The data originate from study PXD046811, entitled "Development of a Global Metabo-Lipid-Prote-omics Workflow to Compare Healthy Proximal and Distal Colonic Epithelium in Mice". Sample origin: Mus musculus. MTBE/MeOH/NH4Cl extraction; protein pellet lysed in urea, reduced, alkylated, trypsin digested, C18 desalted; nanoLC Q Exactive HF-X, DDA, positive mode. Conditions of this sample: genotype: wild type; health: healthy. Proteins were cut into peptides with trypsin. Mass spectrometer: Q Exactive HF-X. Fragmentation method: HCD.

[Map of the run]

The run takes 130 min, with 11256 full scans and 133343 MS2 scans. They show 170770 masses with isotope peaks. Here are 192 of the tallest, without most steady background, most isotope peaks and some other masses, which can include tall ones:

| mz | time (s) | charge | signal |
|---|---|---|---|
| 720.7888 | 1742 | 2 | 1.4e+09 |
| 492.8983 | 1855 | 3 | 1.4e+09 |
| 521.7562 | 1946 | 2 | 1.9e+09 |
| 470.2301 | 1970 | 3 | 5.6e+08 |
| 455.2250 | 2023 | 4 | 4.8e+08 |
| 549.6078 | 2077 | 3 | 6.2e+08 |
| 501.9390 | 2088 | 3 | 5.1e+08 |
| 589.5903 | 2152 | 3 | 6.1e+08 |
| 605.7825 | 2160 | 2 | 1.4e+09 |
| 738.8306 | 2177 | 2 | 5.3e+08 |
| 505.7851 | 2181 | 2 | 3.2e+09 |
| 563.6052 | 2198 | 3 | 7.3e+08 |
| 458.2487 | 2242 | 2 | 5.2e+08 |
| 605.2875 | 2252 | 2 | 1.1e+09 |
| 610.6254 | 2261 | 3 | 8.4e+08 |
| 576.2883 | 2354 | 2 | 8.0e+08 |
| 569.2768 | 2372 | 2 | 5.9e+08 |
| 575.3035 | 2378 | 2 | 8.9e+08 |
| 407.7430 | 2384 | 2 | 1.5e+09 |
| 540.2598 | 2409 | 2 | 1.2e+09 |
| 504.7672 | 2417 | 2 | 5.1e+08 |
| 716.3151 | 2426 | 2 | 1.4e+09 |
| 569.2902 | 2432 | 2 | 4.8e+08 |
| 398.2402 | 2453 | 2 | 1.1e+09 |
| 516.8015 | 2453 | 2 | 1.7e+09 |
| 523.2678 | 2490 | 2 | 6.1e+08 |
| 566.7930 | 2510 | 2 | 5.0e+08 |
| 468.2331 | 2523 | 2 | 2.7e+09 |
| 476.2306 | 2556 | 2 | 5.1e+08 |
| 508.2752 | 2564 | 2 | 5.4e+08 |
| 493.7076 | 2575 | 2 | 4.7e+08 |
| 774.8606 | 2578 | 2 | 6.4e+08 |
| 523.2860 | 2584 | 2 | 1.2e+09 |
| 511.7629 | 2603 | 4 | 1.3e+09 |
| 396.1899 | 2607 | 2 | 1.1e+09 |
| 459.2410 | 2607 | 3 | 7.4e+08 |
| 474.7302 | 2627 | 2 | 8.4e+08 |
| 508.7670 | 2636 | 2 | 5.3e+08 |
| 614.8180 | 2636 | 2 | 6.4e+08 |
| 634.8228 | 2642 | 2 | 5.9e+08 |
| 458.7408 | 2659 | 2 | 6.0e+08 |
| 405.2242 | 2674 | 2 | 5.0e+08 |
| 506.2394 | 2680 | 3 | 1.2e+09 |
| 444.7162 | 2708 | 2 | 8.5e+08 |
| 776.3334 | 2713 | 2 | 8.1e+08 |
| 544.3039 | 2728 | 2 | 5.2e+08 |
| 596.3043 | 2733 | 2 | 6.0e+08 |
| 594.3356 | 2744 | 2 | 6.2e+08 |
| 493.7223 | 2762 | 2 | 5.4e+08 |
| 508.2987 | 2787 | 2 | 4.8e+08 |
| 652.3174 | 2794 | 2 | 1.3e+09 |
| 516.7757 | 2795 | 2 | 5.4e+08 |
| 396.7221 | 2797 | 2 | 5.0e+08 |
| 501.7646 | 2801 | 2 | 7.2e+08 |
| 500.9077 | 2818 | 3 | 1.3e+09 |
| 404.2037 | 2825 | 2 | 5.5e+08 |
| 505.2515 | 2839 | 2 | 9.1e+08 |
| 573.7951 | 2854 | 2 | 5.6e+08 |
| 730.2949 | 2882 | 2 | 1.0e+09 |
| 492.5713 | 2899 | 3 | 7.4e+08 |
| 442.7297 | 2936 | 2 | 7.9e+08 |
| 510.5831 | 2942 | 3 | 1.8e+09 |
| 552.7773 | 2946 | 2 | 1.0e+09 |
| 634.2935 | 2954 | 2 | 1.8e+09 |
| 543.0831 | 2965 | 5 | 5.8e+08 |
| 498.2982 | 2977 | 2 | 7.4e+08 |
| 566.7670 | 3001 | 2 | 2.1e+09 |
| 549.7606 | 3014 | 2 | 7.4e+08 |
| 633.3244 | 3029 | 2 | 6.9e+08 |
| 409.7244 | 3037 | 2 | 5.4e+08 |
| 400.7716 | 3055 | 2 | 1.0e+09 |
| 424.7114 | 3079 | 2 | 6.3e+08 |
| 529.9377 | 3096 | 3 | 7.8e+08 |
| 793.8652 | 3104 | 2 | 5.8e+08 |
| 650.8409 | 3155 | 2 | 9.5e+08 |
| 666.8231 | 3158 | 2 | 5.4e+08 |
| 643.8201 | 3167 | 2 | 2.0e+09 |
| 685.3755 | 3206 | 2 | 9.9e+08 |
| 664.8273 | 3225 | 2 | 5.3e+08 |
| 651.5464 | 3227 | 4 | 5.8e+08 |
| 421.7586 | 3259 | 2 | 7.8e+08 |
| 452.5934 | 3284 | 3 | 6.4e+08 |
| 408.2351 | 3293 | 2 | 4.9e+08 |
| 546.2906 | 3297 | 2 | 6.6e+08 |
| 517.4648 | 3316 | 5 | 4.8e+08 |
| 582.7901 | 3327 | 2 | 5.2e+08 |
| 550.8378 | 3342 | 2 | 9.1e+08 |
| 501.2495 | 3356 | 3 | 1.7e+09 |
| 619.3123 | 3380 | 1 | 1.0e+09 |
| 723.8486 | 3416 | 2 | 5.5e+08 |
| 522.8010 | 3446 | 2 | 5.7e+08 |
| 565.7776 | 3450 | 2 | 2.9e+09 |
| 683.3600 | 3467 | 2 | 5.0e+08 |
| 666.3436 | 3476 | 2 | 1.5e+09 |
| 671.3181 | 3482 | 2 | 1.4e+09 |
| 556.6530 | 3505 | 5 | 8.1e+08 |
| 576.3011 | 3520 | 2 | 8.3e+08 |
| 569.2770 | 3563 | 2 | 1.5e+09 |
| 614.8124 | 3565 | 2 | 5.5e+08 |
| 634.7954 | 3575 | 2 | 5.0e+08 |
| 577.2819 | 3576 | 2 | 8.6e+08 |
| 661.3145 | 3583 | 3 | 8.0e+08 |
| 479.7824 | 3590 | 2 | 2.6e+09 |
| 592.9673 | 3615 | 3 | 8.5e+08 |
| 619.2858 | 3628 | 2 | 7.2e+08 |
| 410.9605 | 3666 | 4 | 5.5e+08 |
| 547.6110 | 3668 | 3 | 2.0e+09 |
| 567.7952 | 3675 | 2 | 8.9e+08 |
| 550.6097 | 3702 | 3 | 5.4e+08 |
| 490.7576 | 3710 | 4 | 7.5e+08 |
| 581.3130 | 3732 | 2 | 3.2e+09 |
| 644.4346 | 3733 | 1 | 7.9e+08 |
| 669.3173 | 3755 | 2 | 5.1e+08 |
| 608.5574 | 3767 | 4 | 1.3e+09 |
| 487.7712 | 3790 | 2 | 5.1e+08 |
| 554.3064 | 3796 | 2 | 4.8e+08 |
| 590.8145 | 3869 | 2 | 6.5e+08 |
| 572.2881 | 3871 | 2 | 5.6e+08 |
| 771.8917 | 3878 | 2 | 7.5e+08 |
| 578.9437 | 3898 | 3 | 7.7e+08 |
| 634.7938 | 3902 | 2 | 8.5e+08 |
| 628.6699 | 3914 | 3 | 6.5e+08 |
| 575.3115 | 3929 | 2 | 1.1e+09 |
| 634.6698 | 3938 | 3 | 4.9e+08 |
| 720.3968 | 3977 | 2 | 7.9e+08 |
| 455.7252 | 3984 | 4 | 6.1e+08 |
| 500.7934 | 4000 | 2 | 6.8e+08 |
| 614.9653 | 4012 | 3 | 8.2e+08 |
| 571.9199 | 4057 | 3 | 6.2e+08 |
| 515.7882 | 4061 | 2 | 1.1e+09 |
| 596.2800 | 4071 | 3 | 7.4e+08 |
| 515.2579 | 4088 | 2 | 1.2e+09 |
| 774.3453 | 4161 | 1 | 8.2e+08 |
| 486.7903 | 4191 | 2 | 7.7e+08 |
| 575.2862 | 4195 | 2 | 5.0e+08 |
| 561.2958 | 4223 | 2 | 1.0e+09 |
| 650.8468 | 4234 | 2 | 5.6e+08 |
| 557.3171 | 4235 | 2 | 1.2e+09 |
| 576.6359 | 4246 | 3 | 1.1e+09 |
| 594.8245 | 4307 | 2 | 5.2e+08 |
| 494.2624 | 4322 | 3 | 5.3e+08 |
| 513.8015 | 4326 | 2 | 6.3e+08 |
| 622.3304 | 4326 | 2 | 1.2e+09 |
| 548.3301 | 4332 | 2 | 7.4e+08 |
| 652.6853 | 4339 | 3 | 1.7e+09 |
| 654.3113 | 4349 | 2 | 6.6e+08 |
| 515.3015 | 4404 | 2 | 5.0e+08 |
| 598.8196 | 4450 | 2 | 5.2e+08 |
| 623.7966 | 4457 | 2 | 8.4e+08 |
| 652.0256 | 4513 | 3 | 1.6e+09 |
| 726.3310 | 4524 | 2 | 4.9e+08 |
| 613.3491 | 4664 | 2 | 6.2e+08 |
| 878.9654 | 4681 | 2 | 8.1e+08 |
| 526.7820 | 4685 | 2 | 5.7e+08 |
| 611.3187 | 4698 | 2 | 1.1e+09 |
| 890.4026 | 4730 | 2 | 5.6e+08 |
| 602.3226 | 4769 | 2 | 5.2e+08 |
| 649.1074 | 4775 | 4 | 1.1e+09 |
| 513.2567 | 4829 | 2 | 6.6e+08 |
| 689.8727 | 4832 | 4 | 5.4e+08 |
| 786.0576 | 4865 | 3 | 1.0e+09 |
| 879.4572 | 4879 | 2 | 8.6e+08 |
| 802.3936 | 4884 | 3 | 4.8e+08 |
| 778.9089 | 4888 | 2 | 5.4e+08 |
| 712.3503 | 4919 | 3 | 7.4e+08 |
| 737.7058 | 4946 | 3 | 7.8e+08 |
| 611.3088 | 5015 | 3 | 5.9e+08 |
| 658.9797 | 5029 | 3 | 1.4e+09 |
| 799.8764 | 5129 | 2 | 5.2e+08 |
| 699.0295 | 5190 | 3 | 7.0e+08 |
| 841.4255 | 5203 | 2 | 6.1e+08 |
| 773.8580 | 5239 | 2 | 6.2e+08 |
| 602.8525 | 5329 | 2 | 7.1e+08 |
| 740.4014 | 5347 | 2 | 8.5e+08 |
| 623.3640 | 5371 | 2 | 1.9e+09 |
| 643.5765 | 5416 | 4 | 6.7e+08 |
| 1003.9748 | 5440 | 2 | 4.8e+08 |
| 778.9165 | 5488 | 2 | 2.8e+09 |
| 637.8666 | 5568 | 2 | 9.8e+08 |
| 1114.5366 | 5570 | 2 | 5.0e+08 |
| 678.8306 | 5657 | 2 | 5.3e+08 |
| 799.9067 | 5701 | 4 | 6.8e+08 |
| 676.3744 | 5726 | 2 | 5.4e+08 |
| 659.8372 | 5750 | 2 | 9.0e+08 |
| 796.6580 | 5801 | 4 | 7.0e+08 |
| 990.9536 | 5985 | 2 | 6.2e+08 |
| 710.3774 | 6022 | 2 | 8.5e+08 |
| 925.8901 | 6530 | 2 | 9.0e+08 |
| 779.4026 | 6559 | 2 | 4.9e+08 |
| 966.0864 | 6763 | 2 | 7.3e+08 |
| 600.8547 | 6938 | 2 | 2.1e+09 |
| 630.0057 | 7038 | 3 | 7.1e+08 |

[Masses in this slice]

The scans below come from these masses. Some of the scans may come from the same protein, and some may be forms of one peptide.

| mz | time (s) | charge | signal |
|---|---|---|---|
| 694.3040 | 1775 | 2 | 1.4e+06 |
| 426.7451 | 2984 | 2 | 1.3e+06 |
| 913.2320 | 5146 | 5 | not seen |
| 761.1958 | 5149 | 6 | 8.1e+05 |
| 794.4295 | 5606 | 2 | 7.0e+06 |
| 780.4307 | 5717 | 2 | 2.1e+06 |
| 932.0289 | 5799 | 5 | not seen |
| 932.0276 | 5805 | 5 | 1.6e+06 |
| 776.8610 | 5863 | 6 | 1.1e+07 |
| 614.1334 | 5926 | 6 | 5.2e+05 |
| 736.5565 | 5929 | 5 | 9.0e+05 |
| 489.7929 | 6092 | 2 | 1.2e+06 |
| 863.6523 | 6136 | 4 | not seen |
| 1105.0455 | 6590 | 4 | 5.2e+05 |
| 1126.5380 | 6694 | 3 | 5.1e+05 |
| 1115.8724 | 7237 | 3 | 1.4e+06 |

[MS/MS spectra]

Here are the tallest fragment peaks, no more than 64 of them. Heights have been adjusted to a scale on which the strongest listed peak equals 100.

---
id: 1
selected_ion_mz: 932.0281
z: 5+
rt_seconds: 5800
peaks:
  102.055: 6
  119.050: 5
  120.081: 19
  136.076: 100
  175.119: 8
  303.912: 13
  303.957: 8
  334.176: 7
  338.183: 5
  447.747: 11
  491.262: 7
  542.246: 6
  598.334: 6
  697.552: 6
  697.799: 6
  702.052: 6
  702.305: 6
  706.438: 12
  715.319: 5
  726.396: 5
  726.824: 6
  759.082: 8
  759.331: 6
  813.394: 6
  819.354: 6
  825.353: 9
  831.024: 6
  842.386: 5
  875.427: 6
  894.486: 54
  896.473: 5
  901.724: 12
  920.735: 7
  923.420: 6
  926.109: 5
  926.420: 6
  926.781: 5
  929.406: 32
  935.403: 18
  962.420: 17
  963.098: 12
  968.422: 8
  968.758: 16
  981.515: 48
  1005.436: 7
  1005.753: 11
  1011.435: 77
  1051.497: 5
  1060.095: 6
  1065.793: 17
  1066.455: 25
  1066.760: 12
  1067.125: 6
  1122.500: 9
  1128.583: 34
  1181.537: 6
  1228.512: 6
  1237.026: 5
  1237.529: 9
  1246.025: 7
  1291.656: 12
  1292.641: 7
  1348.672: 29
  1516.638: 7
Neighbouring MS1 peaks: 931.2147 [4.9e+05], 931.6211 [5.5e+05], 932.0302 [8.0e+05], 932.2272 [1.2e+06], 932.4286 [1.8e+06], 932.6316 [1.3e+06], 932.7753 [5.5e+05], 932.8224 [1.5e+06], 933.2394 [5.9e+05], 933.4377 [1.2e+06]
Peptide: LEHTHFFSHHGEGGHYHYDTTPDTVEYLGYFSPAQFLYR (prob. 0.90)
Interpreted peaks:
- y1 +R, 175.119
- y2 +Y, 338.183
- y4 +FL, 598.334
- y5 +Q, 726.396
- y7 +PA, 894.486
- y7(2+), 447.747
- y8 +S, 981.515
- y8(2+), 491.262
- y9 +F, 1128.583
- y10 +Y, 1291.656
- y11 +G, 1348.672
- b21(2+), 1246.025
- b21(3+), 831.024
- b23(3+) +PD, 901.724
- b24(3+) +T, 935.403
- b25(3+) +V, 968.422
- b26(2+) +E, 1516.638
- b26(3+), 1011.435
- b27(3+) +Y, 1065.793
- b29(3+) +LG, 1122.500
- b21-H2O(2+), 1237.026
- int. YLG, 334.176
- int. PDTVE, 542.246
- immonium E, 102.055
- immonium F, 120.081
- immonium Y, 136.076
- b25(3+) 13C, 968.758
- b21-H2O(2+) 13C, 1237.529

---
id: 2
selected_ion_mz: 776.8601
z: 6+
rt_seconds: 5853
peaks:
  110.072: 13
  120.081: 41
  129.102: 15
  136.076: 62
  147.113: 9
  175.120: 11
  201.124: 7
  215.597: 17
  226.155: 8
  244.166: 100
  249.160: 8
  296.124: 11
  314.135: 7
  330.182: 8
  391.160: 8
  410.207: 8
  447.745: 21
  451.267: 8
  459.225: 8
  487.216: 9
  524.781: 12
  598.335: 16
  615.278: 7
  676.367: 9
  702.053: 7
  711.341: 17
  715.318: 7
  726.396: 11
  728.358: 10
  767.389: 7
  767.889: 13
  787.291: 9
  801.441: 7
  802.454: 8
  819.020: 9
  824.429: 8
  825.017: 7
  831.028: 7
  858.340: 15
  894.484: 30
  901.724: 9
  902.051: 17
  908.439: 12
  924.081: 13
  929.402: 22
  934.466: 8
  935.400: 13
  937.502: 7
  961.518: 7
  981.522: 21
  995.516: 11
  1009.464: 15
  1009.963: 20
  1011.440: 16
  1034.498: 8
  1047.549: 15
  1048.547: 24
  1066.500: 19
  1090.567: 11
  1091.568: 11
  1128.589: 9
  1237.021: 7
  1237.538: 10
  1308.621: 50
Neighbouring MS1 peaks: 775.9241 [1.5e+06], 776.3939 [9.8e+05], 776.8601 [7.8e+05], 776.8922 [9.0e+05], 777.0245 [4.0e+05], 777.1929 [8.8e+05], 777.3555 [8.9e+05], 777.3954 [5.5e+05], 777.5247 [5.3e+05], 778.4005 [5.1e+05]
The same neutral mass as scan 1, in a different charge state. Recurring here: scan 1's b26(3+), y1, y4, y5, y7, y7(2+), y8 and y9.
Peptide: LEHTHFFSHHGEGGHYHYDTTPDTVEYLGYFSPAQFLYR (prob. 0.90)
Interpreted peaks:
- y1 +R, 175.120
- y3 +LY, 451.267
- y4 +F, 598.335
- y5 +Q, 726.396
- y7 +PA, 894.484
- y7(2+), 447.745
- y8 +S, 981.522
- y9 +F, 1128.589
- y27(3+), 1066.500
- b12(3+), 487.216
- b21(3+), 831.028
- b23(3+) +PD, 901.724
- b24(3+) +T, 935.400
- b26(3+) +VE, 1011.440
- b21-H2O(2+), 1237.021
- int. TPD-H2O, 296.124
- int. TPD, 314.135
- immonium H, 110.072
- immonium F, 120.081
- immonium Y, 136.076

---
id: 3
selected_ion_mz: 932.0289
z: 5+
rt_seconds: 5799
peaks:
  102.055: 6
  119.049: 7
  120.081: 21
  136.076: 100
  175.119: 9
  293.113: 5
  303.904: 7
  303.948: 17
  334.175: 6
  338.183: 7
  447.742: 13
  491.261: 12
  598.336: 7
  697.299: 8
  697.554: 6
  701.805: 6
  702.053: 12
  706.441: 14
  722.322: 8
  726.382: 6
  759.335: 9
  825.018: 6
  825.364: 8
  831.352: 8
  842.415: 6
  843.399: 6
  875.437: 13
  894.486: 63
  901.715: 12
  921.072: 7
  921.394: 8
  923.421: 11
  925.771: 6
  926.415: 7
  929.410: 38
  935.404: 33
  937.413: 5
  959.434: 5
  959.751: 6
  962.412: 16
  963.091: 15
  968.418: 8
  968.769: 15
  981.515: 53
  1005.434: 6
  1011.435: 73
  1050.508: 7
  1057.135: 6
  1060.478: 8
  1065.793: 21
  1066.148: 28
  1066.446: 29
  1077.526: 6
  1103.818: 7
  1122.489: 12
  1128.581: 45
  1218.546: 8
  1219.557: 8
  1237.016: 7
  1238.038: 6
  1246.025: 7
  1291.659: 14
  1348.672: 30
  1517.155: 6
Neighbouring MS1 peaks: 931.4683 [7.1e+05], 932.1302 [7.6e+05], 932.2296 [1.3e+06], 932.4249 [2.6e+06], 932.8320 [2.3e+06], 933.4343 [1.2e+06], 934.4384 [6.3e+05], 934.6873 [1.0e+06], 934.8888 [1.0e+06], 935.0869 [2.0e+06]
Same precursor as scan 1 and at about the same time. Shared peaks include scan 1's y5, y7, y7(2+), y8, y8(2+), y9, y10 and y11.
Peptide: LEHTHFFSHHGEGGHYHYDTTPDTVEYLGYFSPAQFLYR (prob. 0.90)
Interpreted peaks:
- y1 +R, 175.119
- y2 +Y, 338.183
- y4 +FL, 598.336
- y5 +Q, 726.382
- y7 +PA, 894.486
- y7(2+), 447.742
- y8 +S, 981.515
- y8(2+), 491.261
- y9 +F, 1128.581
- y10 +Y, 1291.659
- y11 +G, 1348.672
- b16(2+), 937.413
- b21(2+), 1246.025
- b23(3+) +PD, 901.715
- b24(3+) +T, 935.404
- b25(3+) +V, 968.418
- b26(3+) +E, 1011.435
- b27(3+) +Y, 1065.793
- b29(3+) +LG, 1122.489
- b21-H2O(2+), 1237.016
- int. EY, 293.113
- int. YLG, 334.175
- immonium E, 102.055
- immonium F, 120.081
- immonium Y, 136.076

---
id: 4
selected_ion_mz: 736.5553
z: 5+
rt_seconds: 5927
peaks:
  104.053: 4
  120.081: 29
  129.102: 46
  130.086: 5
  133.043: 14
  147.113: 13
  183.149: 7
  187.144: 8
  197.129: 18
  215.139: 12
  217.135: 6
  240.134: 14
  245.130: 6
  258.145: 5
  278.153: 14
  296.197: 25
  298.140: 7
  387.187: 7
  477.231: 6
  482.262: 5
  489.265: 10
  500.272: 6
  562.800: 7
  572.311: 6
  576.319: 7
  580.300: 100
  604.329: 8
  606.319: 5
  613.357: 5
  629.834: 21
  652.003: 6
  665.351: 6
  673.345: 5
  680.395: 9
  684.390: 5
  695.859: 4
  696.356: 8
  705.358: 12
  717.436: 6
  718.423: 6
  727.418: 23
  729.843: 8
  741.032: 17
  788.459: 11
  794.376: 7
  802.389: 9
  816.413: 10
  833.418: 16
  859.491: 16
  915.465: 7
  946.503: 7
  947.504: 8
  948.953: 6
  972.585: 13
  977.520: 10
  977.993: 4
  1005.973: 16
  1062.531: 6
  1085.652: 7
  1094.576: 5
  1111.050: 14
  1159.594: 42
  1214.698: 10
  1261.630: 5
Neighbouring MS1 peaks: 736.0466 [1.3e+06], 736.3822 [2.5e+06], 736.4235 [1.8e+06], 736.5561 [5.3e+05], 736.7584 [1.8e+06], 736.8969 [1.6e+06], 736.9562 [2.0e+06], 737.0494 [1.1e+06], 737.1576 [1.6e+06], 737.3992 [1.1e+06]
Peptide: VKAHIMPAEFSSC[+57.0215]PLNSDEAVNKWLHFYEMK (prob. 0.90)
Interpreted peaks:
- y1 +K, 147.113
- y2 +M, 278.153
- y15(2+), 948.953
- y16(2+) +N, 1005.973
- y17(2+) +L, 1062.531
- y18(2+) +P, 1111.050
- y18(3+), 741.032
- y19(3+) +C[+57.0215], 794.376
- b6, 680.395
- b9 +PAE, 977.520
- b9(2+), 489.265
- b10(2+) +F, 562.800
- b11(2+) +S, 606.319
- b13(2+) +SC[+57.0215], 729.843
- y1-H2O, 129.102
- y1-NH3, 130.086
- int. PAE, 298.140
- immonium M, 104.053
- immonium F, 120.081
- immonium C(cam), 133.043
Likely interfering peptide: EKEILAAIAADLSK/2 at m/z 736.42, with b2 258.145, b3 387.187, b4 500.272, y6 604.329, b5 613.357, b6 684.390, y9 859.491, y11 1085.652, y12 1214.698

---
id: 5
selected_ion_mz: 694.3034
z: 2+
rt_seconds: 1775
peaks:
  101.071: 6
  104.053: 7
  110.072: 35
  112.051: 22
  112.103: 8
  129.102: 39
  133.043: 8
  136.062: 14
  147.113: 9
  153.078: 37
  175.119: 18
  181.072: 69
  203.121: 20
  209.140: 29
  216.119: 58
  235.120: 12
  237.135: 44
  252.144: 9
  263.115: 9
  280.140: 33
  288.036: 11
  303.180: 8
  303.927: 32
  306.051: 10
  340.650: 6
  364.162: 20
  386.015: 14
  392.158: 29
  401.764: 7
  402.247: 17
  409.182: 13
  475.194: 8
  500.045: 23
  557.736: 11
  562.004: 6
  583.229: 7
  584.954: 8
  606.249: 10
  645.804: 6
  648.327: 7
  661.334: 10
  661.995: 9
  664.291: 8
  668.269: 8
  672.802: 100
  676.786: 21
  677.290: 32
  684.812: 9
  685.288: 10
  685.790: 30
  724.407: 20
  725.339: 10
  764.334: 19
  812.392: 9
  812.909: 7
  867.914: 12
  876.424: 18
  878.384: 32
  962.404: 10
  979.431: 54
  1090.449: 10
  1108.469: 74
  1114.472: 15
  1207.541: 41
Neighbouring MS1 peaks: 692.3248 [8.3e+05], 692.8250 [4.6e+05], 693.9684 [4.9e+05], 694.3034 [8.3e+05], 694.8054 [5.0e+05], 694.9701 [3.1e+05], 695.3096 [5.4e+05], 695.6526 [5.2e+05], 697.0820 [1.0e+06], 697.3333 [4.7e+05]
Peptide: [+43.0058]-HVETNSC[+57.0215]DVQR (prob. 0.90)
Interpreted peaks:
- y1 +R, 175.119
- y2 +Q, 303.180
- y3 +V, 402.247
- y6 +SC[+57.0215]D, 764.334
- y7 +N, 878.384
- y8 +T, 979.431
- y9 +E, 1108.469
- y10 +V, 1207.541
- b1 +[+43.0058]-H, 181.072
- b2 +V, 280.140
- b3 +E, 409.182
- y8-NH3, 962.404
- y9-H2O, 1090.449
- a1, 153.078
- a2, 252.144
- precursor-NH3(2+), 685.790
- immonium Q, 101.071
- immonium H, 110.072
- immonium C(cam), 133.043

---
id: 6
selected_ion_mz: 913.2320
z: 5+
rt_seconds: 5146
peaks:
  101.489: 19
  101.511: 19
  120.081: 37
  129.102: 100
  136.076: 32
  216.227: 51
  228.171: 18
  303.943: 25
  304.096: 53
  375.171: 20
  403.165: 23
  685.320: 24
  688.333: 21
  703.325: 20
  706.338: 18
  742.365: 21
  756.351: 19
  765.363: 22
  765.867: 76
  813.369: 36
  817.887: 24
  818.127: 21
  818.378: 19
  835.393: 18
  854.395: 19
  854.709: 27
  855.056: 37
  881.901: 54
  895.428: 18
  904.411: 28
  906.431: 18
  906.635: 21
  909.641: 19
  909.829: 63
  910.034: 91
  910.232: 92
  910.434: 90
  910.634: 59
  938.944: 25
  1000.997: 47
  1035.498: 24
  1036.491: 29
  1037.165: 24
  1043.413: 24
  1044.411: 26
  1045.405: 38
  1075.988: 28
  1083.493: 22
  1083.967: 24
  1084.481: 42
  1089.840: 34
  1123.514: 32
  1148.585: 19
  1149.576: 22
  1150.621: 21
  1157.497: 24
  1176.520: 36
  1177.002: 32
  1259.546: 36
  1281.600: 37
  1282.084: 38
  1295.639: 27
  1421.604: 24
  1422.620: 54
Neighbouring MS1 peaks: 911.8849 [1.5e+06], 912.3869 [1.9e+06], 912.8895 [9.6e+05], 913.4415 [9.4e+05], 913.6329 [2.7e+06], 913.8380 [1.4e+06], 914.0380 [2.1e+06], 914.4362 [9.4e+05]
Peptide: KVVSC[+57.0215]LSTC[+57.0215]IFPDKTTYPIDETMIHNGPPHSSNFGYSYAK (prob. 0.90)
Interpreted peaks:
- y6, 688.333
- y7 +F, 835.393
- y9 +SN, 1036.491
- y10 +S, 1123.514
- y14(2+), 756.351
- y15(2+) +N, 813.369
- y16(2+) +H, 881.901
- y19(3+) +TMI, 703.325
- y21(2+) +DE, 1176.520
- y23(2+) +PI, 1281.600
- y29(3+), 1089.840
- b2 +KV, 228.171
- b9, 1035.498
- b10 +I, 1148.585
- b11 +F, 1295.639
- b17(2+), 1000.997
- y1-H2O, 129.102
- y7-NH3, 818.378
- precursor-H2O(5+), 909.641
- precursor-NH3(5+), 909.829
- int. TC[+57.0215]I, 375.171
- int. PDKTTY, 706.338
- immonium F, 120.081
- immonium Y, 136.076
- precursor-NH3(5+) 13C, 910.034
- precursor-NH3(5+) 13C2, 910.232
- precursor-NH3(5+) 13C3, 910.434

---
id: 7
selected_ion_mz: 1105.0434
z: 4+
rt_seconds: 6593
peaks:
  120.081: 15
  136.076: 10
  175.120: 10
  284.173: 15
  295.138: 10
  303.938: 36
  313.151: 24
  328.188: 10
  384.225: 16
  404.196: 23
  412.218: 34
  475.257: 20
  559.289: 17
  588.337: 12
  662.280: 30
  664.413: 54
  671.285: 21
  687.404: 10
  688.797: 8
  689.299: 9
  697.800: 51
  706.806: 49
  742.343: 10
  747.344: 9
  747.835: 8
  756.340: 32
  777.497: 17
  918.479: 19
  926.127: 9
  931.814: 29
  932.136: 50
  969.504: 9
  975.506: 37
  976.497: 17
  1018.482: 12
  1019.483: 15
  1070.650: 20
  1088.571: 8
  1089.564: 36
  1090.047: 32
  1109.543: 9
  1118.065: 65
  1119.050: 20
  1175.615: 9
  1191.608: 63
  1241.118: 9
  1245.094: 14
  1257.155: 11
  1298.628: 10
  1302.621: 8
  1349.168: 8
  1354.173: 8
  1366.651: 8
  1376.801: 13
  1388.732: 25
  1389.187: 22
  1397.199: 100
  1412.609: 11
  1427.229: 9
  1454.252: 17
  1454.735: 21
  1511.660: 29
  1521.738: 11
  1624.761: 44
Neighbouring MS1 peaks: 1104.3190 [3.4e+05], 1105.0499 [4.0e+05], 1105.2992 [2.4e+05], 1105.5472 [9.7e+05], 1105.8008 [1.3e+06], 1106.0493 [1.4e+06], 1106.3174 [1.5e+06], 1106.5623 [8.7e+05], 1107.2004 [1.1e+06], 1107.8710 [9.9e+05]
Peptide: AYFQQHGC[+57.0215]TFTAVIPTNVFGPYDNFNIEDGHVLPGLIHK (prob. 0.90)
Interpreted peaks:
- y2 +HK, 284.173
- y6, 664.413
- y7 +L, 777.497
- y10 +GHV, 1070.650
- y19(2+), 1089.564
- y20(2+) +G, 1118.065
- y21(2+) +F, 1191.608
- y22(2+) +V, 1241.118
- y25(2+) +PTN, 1397.199
- y25(3+), 931.814
- y26(3+) +I, 969.504
- b11(2+), 671.285
- b12 +A, 1412.609
- b12(2+), 706.806
- b13 +V, 1511.660
- b13(2+), 756.340
- b14 +I, 1624.761
- b18(2+), 1018.482
- y20-NH3(2+), 1109.543
- b11-H2O(2+), 662.280
- b12-H2O(2+), 697.800
- b13-H2O(2+), 747.344
- b13-NH3(2+), 747.835
- int. PTN-H2O, 295.138
- int. PTN, 313.151
- int. FQQ, 404.196
- int. PTNV, 412.218
- int. PTNVF, 559.289
- immonium F, 120.081
- immonium Y, 136.076
Likely interfering peptide: DIVFLVDGSSSLGPSNFNAIR/2 at m/z 1104.57, with y1 175.120, b3 328.188, b4 475.257, b5 588.337, b6 687.404, y8 918.479, y9 975.506, y11 1175.615, y15 1521.738

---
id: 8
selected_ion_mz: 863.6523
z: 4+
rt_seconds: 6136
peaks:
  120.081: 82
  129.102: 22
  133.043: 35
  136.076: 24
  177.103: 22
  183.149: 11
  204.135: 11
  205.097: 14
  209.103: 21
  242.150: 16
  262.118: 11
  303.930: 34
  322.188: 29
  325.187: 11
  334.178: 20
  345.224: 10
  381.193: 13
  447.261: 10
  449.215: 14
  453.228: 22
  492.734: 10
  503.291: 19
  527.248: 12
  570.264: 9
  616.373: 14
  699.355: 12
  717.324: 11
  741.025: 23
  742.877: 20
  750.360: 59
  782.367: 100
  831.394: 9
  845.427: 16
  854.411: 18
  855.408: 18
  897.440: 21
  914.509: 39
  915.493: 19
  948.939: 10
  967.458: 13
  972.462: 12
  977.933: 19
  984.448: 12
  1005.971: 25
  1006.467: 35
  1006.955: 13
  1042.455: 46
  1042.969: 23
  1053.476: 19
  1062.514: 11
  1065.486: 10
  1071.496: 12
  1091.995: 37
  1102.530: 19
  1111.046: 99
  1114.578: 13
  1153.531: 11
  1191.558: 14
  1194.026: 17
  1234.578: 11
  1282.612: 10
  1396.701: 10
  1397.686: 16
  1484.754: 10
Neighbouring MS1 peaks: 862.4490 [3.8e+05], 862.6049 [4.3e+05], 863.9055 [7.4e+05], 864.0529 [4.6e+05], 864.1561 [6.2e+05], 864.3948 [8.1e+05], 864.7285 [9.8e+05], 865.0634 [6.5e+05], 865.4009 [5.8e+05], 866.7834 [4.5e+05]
Against scan 4, the neutral mass is about 227.16 Da lighter. Shared peaks include scan 4's y15(2+), y16(2+), y17(2+), y18(2+) and y18(3+). Moved by the same mass, divided by the ion's charge: that scan's b6 to 453.228 (b4 here), b9 to 750.360 (b7 here), b10(2+) to 449.215 (b8(2+) here), b11(2+) to 492.734 (b9(2+) here).
Peptide: AHIMPAEFSSC[+57.0215]PLNSDEAVNKWLHFYEMK (prob. 0.99)
Interpreted peaks:
- y4, 570.264
- y5 +F, 717.324
- y7 +LH, 967.458
- y8 +W, 1153.531
- y15(2+), 948.939
- y16(2+) +N, 1005.971
- y17(2+) +L, 1062.514
- y18(2+) +P, 1111.046
- y18(3+), 741.025
- y20(2+) +SC[+57.0215], 1234.578
- b2 +AH, 209.103
- b3 +I, 322.188
- b4 +M, 453.228
- b7 +PAE, 750.360
- b8 +F, 897.440
- b8(2+), 449.215
- b9 +S, 984.448
- b9(2+), 492.734
- b10 +S, 1071.496
- y1-H2O, 129.102
- y18-NH3(2+), 1102.530
- b10-H2O, 1053.476
- b10-H2O(2+), 527.248
- int. PLN, 325.187
- immonium F, 120.081
- immonium C(cam), 133.043
- immonium Y, 136.076
- y16(2+) 13C, 1006.467

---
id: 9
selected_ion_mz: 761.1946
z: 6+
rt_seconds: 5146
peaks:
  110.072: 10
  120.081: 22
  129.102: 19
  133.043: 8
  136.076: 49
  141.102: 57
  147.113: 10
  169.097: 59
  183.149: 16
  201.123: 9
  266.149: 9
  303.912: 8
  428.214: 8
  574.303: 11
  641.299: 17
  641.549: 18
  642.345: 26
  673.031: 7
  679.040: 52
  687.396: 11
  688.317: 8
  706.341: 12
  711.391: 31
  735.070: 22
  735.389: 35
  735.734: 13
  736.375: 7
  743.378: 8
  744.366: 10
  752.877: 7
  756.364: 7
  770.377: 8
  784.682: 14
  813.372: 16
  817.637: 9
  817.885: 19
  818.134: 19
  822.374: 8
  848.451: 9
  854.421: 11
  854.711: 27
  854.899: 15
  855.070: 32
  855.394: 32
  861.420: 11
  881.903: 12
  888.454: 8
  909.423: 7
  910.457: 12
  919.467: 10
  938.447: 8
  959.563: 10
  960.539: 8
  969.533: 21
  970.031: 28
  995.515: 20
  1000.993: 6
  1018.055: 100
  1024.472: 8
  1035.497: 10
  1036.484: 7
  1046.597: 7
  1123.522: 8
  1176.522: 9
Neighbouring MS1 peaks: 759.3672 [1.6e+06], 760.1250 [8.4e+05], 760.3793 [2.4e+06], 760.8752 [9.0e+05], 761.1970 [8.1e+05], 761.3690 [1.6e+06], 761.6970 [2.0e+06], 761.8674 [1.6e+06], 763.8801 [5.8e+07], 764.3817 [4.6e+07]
Same neutral mass as scan 6, at another charge and at about the same time. Shared peaks include that scan's b9, b17(2+), y9, y10, y14(2+), y15(2+), y16(2+) and y21(2+).
Peptide: KVVSC[+57.0215]LSTC[+57.0215]IFPDKTTYPIDETMIHNGPPHSSNFGYSYAK (prob. 0.90)
Interpreted peaks:
- y1 +K, 147.113
- y9, 1036.484
- y10 +S, 1123.522
- y14(2+), 756.364
- y15(2+) +N, 813.372
- y16(2+) +H, 881.903
- y17(2+) +I, 938.447
- y21(2+), 1176.522
- y21(3+), 784.682
- y22(3+) +I, 822.374
- b5, 574.303
- b6 +L, 687.396
- b9 +STC[+57.0215], 1035.497
- b16(2+), 919.467
- b17(2+) +Y, 1000.993
- y1-H2O, 129.102
- y2-NH3, 201.123
- b16-H2O(2+), 910.457
- int. PDKTTY, 706.341
- immonium H, 110.072
- immonium F, 120.081
- immonium C(cam), 133.043
- immonium Y, 136.076

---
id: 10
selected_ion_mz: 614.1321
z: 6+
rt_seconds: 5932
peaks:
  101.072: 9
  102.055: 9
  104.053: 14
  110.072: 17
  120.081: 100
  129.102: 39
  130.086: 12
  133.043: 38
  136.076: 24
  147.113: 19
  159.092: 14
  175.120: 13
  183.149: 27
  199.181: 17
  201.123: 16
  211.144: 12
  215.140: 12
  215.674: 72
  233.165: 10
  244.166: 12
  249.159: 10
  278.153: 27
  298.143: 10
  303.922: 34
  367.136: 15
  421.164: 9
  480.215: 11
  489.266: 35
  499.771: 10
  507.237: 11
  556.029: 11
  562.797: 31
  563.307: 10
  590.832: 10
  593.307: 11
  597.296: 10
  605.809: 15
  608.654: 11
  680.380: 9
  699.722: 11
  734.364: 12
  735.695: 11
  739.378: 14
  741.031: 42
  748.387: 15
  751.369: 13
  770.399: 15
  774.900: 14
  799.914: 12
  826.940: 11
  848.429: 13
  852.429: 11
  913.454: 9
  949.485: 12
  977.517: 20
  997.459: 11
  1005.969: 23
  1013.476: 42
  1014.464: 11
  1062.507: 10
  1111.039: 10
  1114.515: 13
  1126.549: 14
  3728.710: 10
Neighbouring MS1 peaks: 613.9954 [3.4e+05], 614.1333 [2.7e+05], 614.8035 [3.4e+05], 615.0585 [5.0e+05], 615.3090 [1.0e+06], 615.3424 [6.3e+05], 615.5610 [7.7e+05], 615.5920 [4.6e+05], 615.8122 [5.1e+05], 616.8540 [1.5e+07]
Peptide: VKAHIMPAEFSSC[+57.0215]PLNSDEAVNKWLHFYEMK isolated at M+1 (prob. 0.90)
Interpreted peaks:
- y1 +K, 147.113
- y2 +M, 278.153
- y16(2+), 1005.969
- y17(2+) +L, 1062.507
- y18(2+) +P, 1111.039
- y18(3+), 741.031
- b6, 680.380
- b9 +PAE, 977.517
- b9(2+), 489.266
- b10(2+) +F, 562.797
- y1-H2O, 129.102
- y1-NH3, 130.086
- y11-NH3(2+), 739.378
- y12-NH3(2+), 774.900
- y16-NH3(2+), 997.459
- b2-NH3, 211.144
- immonium E, 102.055
- immonium M, 104.053
- immonium H, 110.072
- immonium F, 120.081
- immonium C(cam), 133.043
- immonium Y, 136.076
- immonium W, 159.092

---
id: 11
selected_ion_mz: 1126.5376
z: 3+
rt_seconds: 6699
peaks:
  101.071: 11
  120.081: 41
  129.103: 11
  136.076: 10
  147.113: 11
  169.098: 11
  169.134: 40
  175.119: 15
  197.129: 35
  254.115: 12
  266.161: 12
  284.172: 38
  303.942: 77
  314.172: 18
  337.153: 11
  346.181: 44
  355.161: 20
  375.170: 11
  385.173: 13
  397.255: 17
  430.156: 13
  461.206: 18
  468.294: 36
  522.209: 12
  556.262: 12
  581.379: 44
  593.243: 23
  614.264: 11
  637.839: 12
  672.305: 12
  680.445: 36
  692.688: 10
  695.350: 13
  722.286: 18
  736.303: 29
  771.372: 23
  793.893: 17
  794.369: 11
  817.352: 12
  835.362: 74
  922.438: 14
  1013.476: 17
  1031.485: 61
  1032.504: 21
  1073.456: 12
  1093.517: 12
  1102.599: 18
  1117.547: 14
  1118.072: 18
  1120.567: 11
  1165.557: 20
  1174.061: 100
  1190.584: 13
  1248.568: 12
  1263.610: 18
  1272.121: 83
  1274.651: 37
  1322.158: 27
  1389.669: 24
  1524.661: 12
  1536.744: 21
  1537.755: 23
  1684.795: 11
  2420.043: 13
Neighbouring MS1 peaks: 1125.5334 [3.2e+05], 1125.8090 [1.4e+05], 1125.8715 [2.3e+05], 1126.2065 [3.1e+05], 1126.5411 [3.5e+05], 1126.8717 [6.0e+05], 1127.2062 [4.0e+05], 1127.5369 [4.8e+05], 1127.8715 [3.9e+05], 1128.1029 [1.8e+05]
Peptide: IEAM[+15.9949]QM[+15.9949]VPVPSSTFGSFFDGDC[+57.0215]YVVLAIHK (prob. 0.99)
Interpreted peaks:
- y1 +K, 147.113
- y2 +H, 284.172
- y3 +I, 397.255
- y4 +A, 468.294
- y5 +L, 581.379
- y6 +V, 680.445
- y9 +C[+57.0215]YV, 1102.599
- y11 +GD, 1274.651
- y11(2+), 637.839
- y12 +D, 1389.669
- y12(2+), 695.350
- y13 +F, 1536.744
- y21(2+), 1174.061
- y23(2+) +PV, 1272.121
- b3 +IEA, 314.172
- b4 +M[+15.9949], 461.206
- b6 +QM[+15.9949], 736.303
- b7 +V, 835.362
- b9 +PV, 1031.485
- y1-H2O, 129.103
- y2-H2O, 266.161
- y21-NH3(2+), 1165.557
- y23-NH3(2+), 1263.610
- b6-CH4SO, 672.305
- b7-CH4SO, 771.372
- b7-H2O, 817.352
- b9-H2O, 1013.476
- int. VP-CO, 169.134
- int. VP, 197.129
- int. QM[+15.9949]V, 375.170
- int. M[+15.9949]QM[+15.9949]V, 522.209
- immonium Q, 101.071
- immonium F, 120.081
- immonium Y, 136.076
- y13 13C, 1537.755

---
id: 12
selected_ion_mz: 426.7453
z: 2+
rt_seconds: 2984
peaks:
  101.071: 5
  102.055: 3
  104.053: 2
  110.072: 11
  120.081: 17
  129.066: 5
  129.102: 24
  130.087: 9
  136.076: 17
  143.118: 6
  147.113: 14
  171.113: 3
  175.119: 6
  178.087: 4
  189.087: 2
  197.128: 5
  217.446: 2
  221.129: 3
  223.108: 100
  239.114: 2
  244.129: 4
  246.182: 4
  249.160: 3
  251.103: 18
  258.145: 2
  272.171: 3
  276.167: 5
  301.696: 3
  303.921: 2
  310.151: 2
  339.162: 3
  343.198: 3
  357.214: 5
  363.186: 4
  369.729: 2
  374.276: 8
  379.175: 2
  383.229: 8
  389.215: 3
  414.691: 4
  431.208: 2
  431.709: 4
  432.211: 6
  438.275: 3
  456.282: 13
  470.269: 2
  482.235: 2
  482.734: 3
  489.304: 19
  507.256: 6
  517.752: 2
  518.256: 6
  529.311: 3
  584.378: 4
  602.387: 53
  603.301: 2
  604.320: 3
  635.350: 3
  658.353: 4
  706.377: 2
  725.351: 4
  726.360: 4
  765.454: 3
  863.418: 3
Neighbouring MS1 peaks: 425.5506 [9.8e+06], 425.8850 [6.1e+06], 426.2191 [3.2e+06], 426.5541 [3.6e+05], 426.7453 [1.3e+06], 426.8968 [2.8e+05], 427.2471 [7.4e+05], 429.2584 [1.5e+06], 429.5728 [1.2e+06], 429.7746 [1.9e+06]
Peptide: no peptide assigned

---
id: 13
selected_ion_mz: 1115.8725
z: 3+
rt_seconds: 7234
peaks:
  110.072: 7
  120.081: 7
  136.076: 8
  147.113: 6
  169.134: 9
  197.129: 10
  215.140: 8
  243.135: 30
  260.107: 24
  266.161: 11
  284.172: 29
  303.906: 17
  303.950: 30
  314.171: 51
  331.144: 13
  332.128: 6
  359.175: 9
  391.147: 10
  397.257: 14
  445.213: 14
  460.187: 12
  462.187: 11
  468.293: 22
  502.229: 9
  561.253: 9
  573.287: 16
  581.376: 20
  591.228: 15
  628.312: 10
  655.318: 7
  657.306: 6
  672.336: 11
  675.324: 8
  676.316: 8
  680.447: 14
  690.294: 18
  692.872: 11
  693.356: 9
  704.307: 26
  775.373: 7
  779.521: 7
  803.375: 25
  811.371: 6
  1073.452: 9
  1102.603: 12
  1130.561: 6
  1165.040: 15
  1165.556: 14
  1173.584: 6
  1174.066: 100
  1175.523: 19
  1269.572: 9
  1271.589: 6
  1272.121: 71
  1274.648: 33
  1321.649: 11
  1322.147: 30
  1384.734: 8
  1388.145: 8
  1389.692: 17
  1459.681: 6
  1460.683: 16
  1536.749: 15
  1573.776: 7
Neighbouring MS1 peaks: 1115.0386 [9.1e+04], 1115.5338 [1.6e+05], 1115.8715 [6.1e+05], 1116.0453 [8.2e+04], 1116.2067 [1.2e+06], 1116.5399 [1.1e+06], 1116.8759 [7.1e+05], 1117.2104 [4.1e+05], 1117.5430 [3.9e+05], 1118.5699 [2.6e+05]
Compared with scan 11, this peptide measures about 32.00 Da lighter. Recurring here: that scan's y5, y6, y9, y11, y12, y13, y21(2+) and y23(2+). Moved by the same mass: that scan's b6 to 704.307, b7 to 803.375.
Peptide: IEAMQMVPVPSSTFGSFFDGDC[+57.0215]YVVLAIHK (prob. 0.99)
Interpreted peaks:
- y1 +K, 147.113
- y2 +H, 284.172
- y3 +I, 397.257
- y4 +A, 468.293
- y5 +L, 581.376
- y6 +V, 680.447
- y7 +V, 779.521
- y9 +C[+57.0215]Y, 1102.603
- y11 +GD, 1274.648
- y12 +D, 1389.692
- y13 +F, 1536.749
- y21(2+), 1174.066
- y23(2+) +PV, 1272.121
- y24(2+) +V, 1321.649
- b2 +IE, 243.135
- b3 +A, 314.171
- b4 +M, 445.213
- b6 +QM, 704.307
- b7 +V, 803.375
- y2-H2O, 266.161
- y21-H2O(2+), 1165.040
- a2, 215.140
- a6, 676.316
- int. VP-CO, 169.134
- int. VP, 197.129
- int. MQ, 260.107
- int. AMQ, 331.144
- int. EAM, 332.128
- int. QMV, 359.175
- int. MQM, 391.147
- int. EAMQ, 460.187
- int. AMQM, 462.187
- immonium H, 110.072
- immonium F, 120.081
- immonium Y, 136.076
- y24(2+) 13C, 1322.147

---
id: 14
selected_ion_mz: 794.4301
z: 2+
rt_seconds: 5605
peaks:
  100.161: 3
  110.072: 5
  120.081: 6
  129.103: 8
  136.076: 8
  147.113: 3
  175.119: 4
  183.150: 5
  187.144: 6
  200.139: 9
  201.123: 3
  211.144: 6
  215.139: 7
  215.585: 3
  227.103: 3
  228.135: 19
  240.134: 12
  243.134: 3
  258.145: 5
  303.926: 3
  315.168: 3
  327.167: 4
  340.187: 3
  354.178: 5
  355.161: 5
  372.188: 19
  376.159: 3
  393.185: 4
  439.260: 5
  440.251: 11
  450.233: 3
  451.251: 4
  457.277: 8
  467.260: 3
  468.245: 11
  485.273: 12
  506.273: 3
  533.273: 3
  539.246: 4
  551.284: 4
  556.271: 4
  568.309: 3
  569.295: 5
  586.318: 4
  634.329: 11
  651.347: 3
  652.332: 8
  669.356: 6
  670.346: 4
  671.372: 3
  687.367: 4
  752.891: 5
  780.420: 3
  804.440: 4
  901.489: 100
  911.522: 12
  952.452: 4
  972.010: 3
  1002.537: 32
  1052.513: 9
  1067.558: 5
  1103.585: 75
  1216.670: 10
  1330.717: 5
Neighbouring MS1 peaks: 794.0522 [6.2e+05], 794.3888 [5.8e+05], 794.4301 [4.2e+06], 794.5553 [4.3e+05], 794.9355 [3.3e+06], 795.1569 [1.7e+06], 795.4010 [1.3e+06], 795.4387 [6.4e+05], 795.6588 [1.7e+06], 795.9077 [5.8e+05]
Peptide: GSLNITTPGIQIW[+31.9898]R (prob. 0.90)
Interpreted peaks:
- y1 +R, 175.119
- y2 +W[+31.9898], 393.185
- y3 +I, 506.273
- y4 +Q, 634.329
- y6 +GI, 804.440
- y7 +P, 901.489
- y7(2+), 451.251
- y8 +T, 1002.537
- y9 +T, 1103.585
- y10 +I, 1216.670
- y11 +N, 1330.717
- b3 +GSL, 258.145
- b4 +N, 372.188
- b5 +I, 485.273
- b6 +T, 586.318
- b7 +T, 687.367
- y2-NH3, 376.159
- b3-H2O, 240.134
- b4-H2O, 354.178
- b4-NH3, 355.161
- b5-H2O, 467.260
- b5-NH3, 468.245
- b6-H2O, 568.309
- b6-NH3, 569.295
- b7-H2O, 669.356
- b7-NH3, 670.346
- a5, 457.277
- int. IT-CO, 187.144
- int. LN-CO, 200.139
- int. SL, 201.123
- int. IT, 215.139
- int. LN, 228.135
- int. SLN, 315.168

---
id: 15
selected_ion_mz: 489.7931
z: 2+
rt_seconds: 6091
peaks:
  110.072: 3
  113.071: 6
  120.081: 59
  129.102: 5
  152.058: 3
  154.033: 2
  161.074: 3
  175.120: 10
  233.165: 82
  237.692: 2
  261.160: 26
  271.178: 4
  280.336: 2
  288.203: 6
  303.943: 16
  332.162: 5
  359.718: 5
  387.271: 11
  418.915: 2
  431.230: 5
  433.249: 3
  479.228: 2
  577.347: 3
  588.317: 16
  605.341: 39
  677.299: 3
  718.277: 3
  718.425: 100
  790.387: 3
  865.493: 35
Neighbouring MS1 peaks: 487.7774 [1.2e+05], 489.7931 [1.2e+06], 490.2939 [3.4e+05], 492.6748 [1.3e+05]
Peptide: LFIW[+31.9898]VLR (prob. 0.90)
Interpreted peaks:
- y1 +R, 175.120
- y2 +L, 288.203
- y3 +V, 387.271
- y4 +W[+31.9898], 605.341
- y5 +I, 718.425
- y5(2+), 359.718
- y6 +F, 865.493
- y6(2+), 433.249
- b2 +LF, 261.160
- y2-NH3, 271.178
- y4-NH3, 588.317
- a2, 233.165
- int. IW[+31.9898], 332.162
- int. IW[+31.9898]V, 431.230
- int. FIW[+31.9898], 479.228
- immonium F, 120.081

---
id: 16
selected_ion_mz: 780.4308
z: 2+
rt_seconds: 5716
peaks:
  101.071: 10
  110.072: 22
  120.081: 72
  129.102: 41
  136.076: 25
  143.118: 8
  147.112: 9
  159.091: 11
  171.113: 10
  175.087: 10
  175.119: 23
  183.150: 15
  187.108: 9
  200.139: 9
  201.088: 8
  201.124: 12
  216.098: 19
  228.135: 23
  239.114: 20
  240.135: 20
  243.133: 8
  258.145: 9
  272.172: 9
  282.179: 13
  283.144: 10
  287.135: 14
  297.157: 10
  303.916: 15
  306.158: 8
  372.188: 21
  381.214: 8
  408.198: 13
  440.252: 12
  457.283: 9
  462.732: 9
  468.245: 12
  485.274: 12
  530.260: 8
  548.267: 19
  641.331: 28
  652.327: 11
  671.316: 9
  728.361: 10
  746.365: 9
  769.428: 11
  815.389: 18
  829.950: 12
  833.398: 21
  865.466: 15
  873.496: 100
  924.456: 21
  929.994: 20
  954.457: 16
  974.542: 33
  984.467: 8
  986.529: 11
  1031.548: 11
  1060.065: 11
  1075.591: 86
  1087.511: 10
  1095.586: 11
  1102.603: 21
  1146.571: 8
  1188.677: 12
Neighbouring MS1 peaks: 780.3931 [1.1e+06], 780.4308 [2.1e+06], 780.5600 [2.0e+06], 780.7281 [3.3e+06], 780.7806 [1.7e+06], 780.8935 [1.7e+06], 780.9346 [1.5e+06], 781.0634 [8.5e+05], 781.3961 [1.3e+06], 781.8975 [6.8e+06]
Peptide: GSLNITTPGIQIW[+3.9949]R (prob. 0.35); else another sequence or form (prob. 0.65)
Interpreted peaks:
- y1 +R, 175.119
- y7, 873.496
- y8 +T, 974.542
- y9 +T, 1075.591
- y10 +I, 1188.677
- b3 +GSL, 258.145
- b4 +N, 372.188
- b5 +I, 485.274
- b3-H2O, 240.135
- b5-NH3, 468.245
- immonium Q, 101.071
- immonium W, 159.091

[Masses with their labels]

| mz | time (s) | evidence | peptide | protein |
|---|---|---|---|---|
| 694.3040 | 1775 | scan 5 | [+43.0058]-HVETNSC[+57.0215]DVQR | Vil1 |
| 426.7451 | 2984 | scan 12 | not assigned | - |
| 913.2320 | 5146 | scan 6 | KVVSC[+57.0215]LSTC[+57.0215]IFPDKTTYPIDETMIHNGPPHSSNFGYSYAK | Gfus |
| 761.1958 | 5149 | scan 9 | KVVSC[+57.0215]LSTC[+57.0215]IFPDKTTYPIDETMIHNGPPHSSNFGYSYAK | Gfus |
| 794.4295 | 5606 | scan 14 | GSLNITTPGIQIW[+31.9898]R | Vil1 |
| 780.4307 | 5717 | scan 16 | GSLNITTPGIQIW[+3.9949]R (only a guess) | Vil1, if the peptide is right |
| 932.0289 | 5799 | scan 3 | LEHTHFFSHHGEGGHYHYDTTPDTVEYLGYFSPAQFLYR | Ester hydrolase C11orf54 homolog (Q91V76) |
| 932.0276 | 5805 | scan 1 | LEHTHFFSHHGEGGHYHYDTTPDTVEYLGYFSPAQFLYR | Ester hydrolase C11orf54 homolog (Q91V76) |
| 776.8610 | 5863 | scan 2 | LEHTHFFSHHGEGGHYHYDTTPDTVEYLGYFSPAQFLYR | Ester hydrolase C11orf54 homolog (Q91V76) |
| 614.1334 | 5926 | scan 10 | VKAHIMPAEFSSC[+57.0215]PLNSDEAVNKWLHFYEMK isolated at M+1 | Ester hydrolase C11orf54 homolog (Q91V76) |
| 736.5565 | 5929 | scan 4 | VKAHIMPAEFSSC[+57.0215]PLNSDEAVNKWLHFYEMK | Ester hydrolase C11orf54 homolog (Q91V76) |
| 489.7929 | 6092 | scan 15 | LFIW[+31.9898]VLR | Gfus |
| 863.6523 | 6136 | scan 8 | AHIMPAEFSSC[+57.0215]PLNSDEAVNKWLHFYEMK | Ester hydrolase C11orf54 homolog (Q91V76) |
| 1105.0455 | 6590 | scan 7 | AYFQQHGC[+57.0215]TFTAVIPTNVFGPYDNFNIEDGHVLPGLIHK | Gfus |
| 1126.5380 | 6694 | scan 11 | IEAM[+15.9949]QM[+15.9949]VPVPSSTFGSFFDGDC[+57.0215]YVVLAIHK | Vil1 |
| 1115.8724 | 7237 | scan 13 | IEAMQMVPVPSSTFGSFFDGDC[+57.0215]YVVLAIHK | Vil1 |

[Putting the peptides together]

- Scans 1, 2, 3, 4, 8 and 10: 3 peptides of Ester hydrolase C11orf54 homolog (Q91V76). These scans cover residues 214-244 and 264-302 of its 315 residues.
- Scans 5, 11, 13 and 14: 3 peptides of Villin-1 (Vil1, Q62468). These scans cover residues 10-53 and 128-138 of its 827 residues. Scan 16 may belong here too.
- Scans 6, 7, 9 and 15: 3 peptides of GDP-L-fucose synthase (Gfus, P23591). These scans cover residues 108-147, 156-194 and 226-232 of its 321 residues.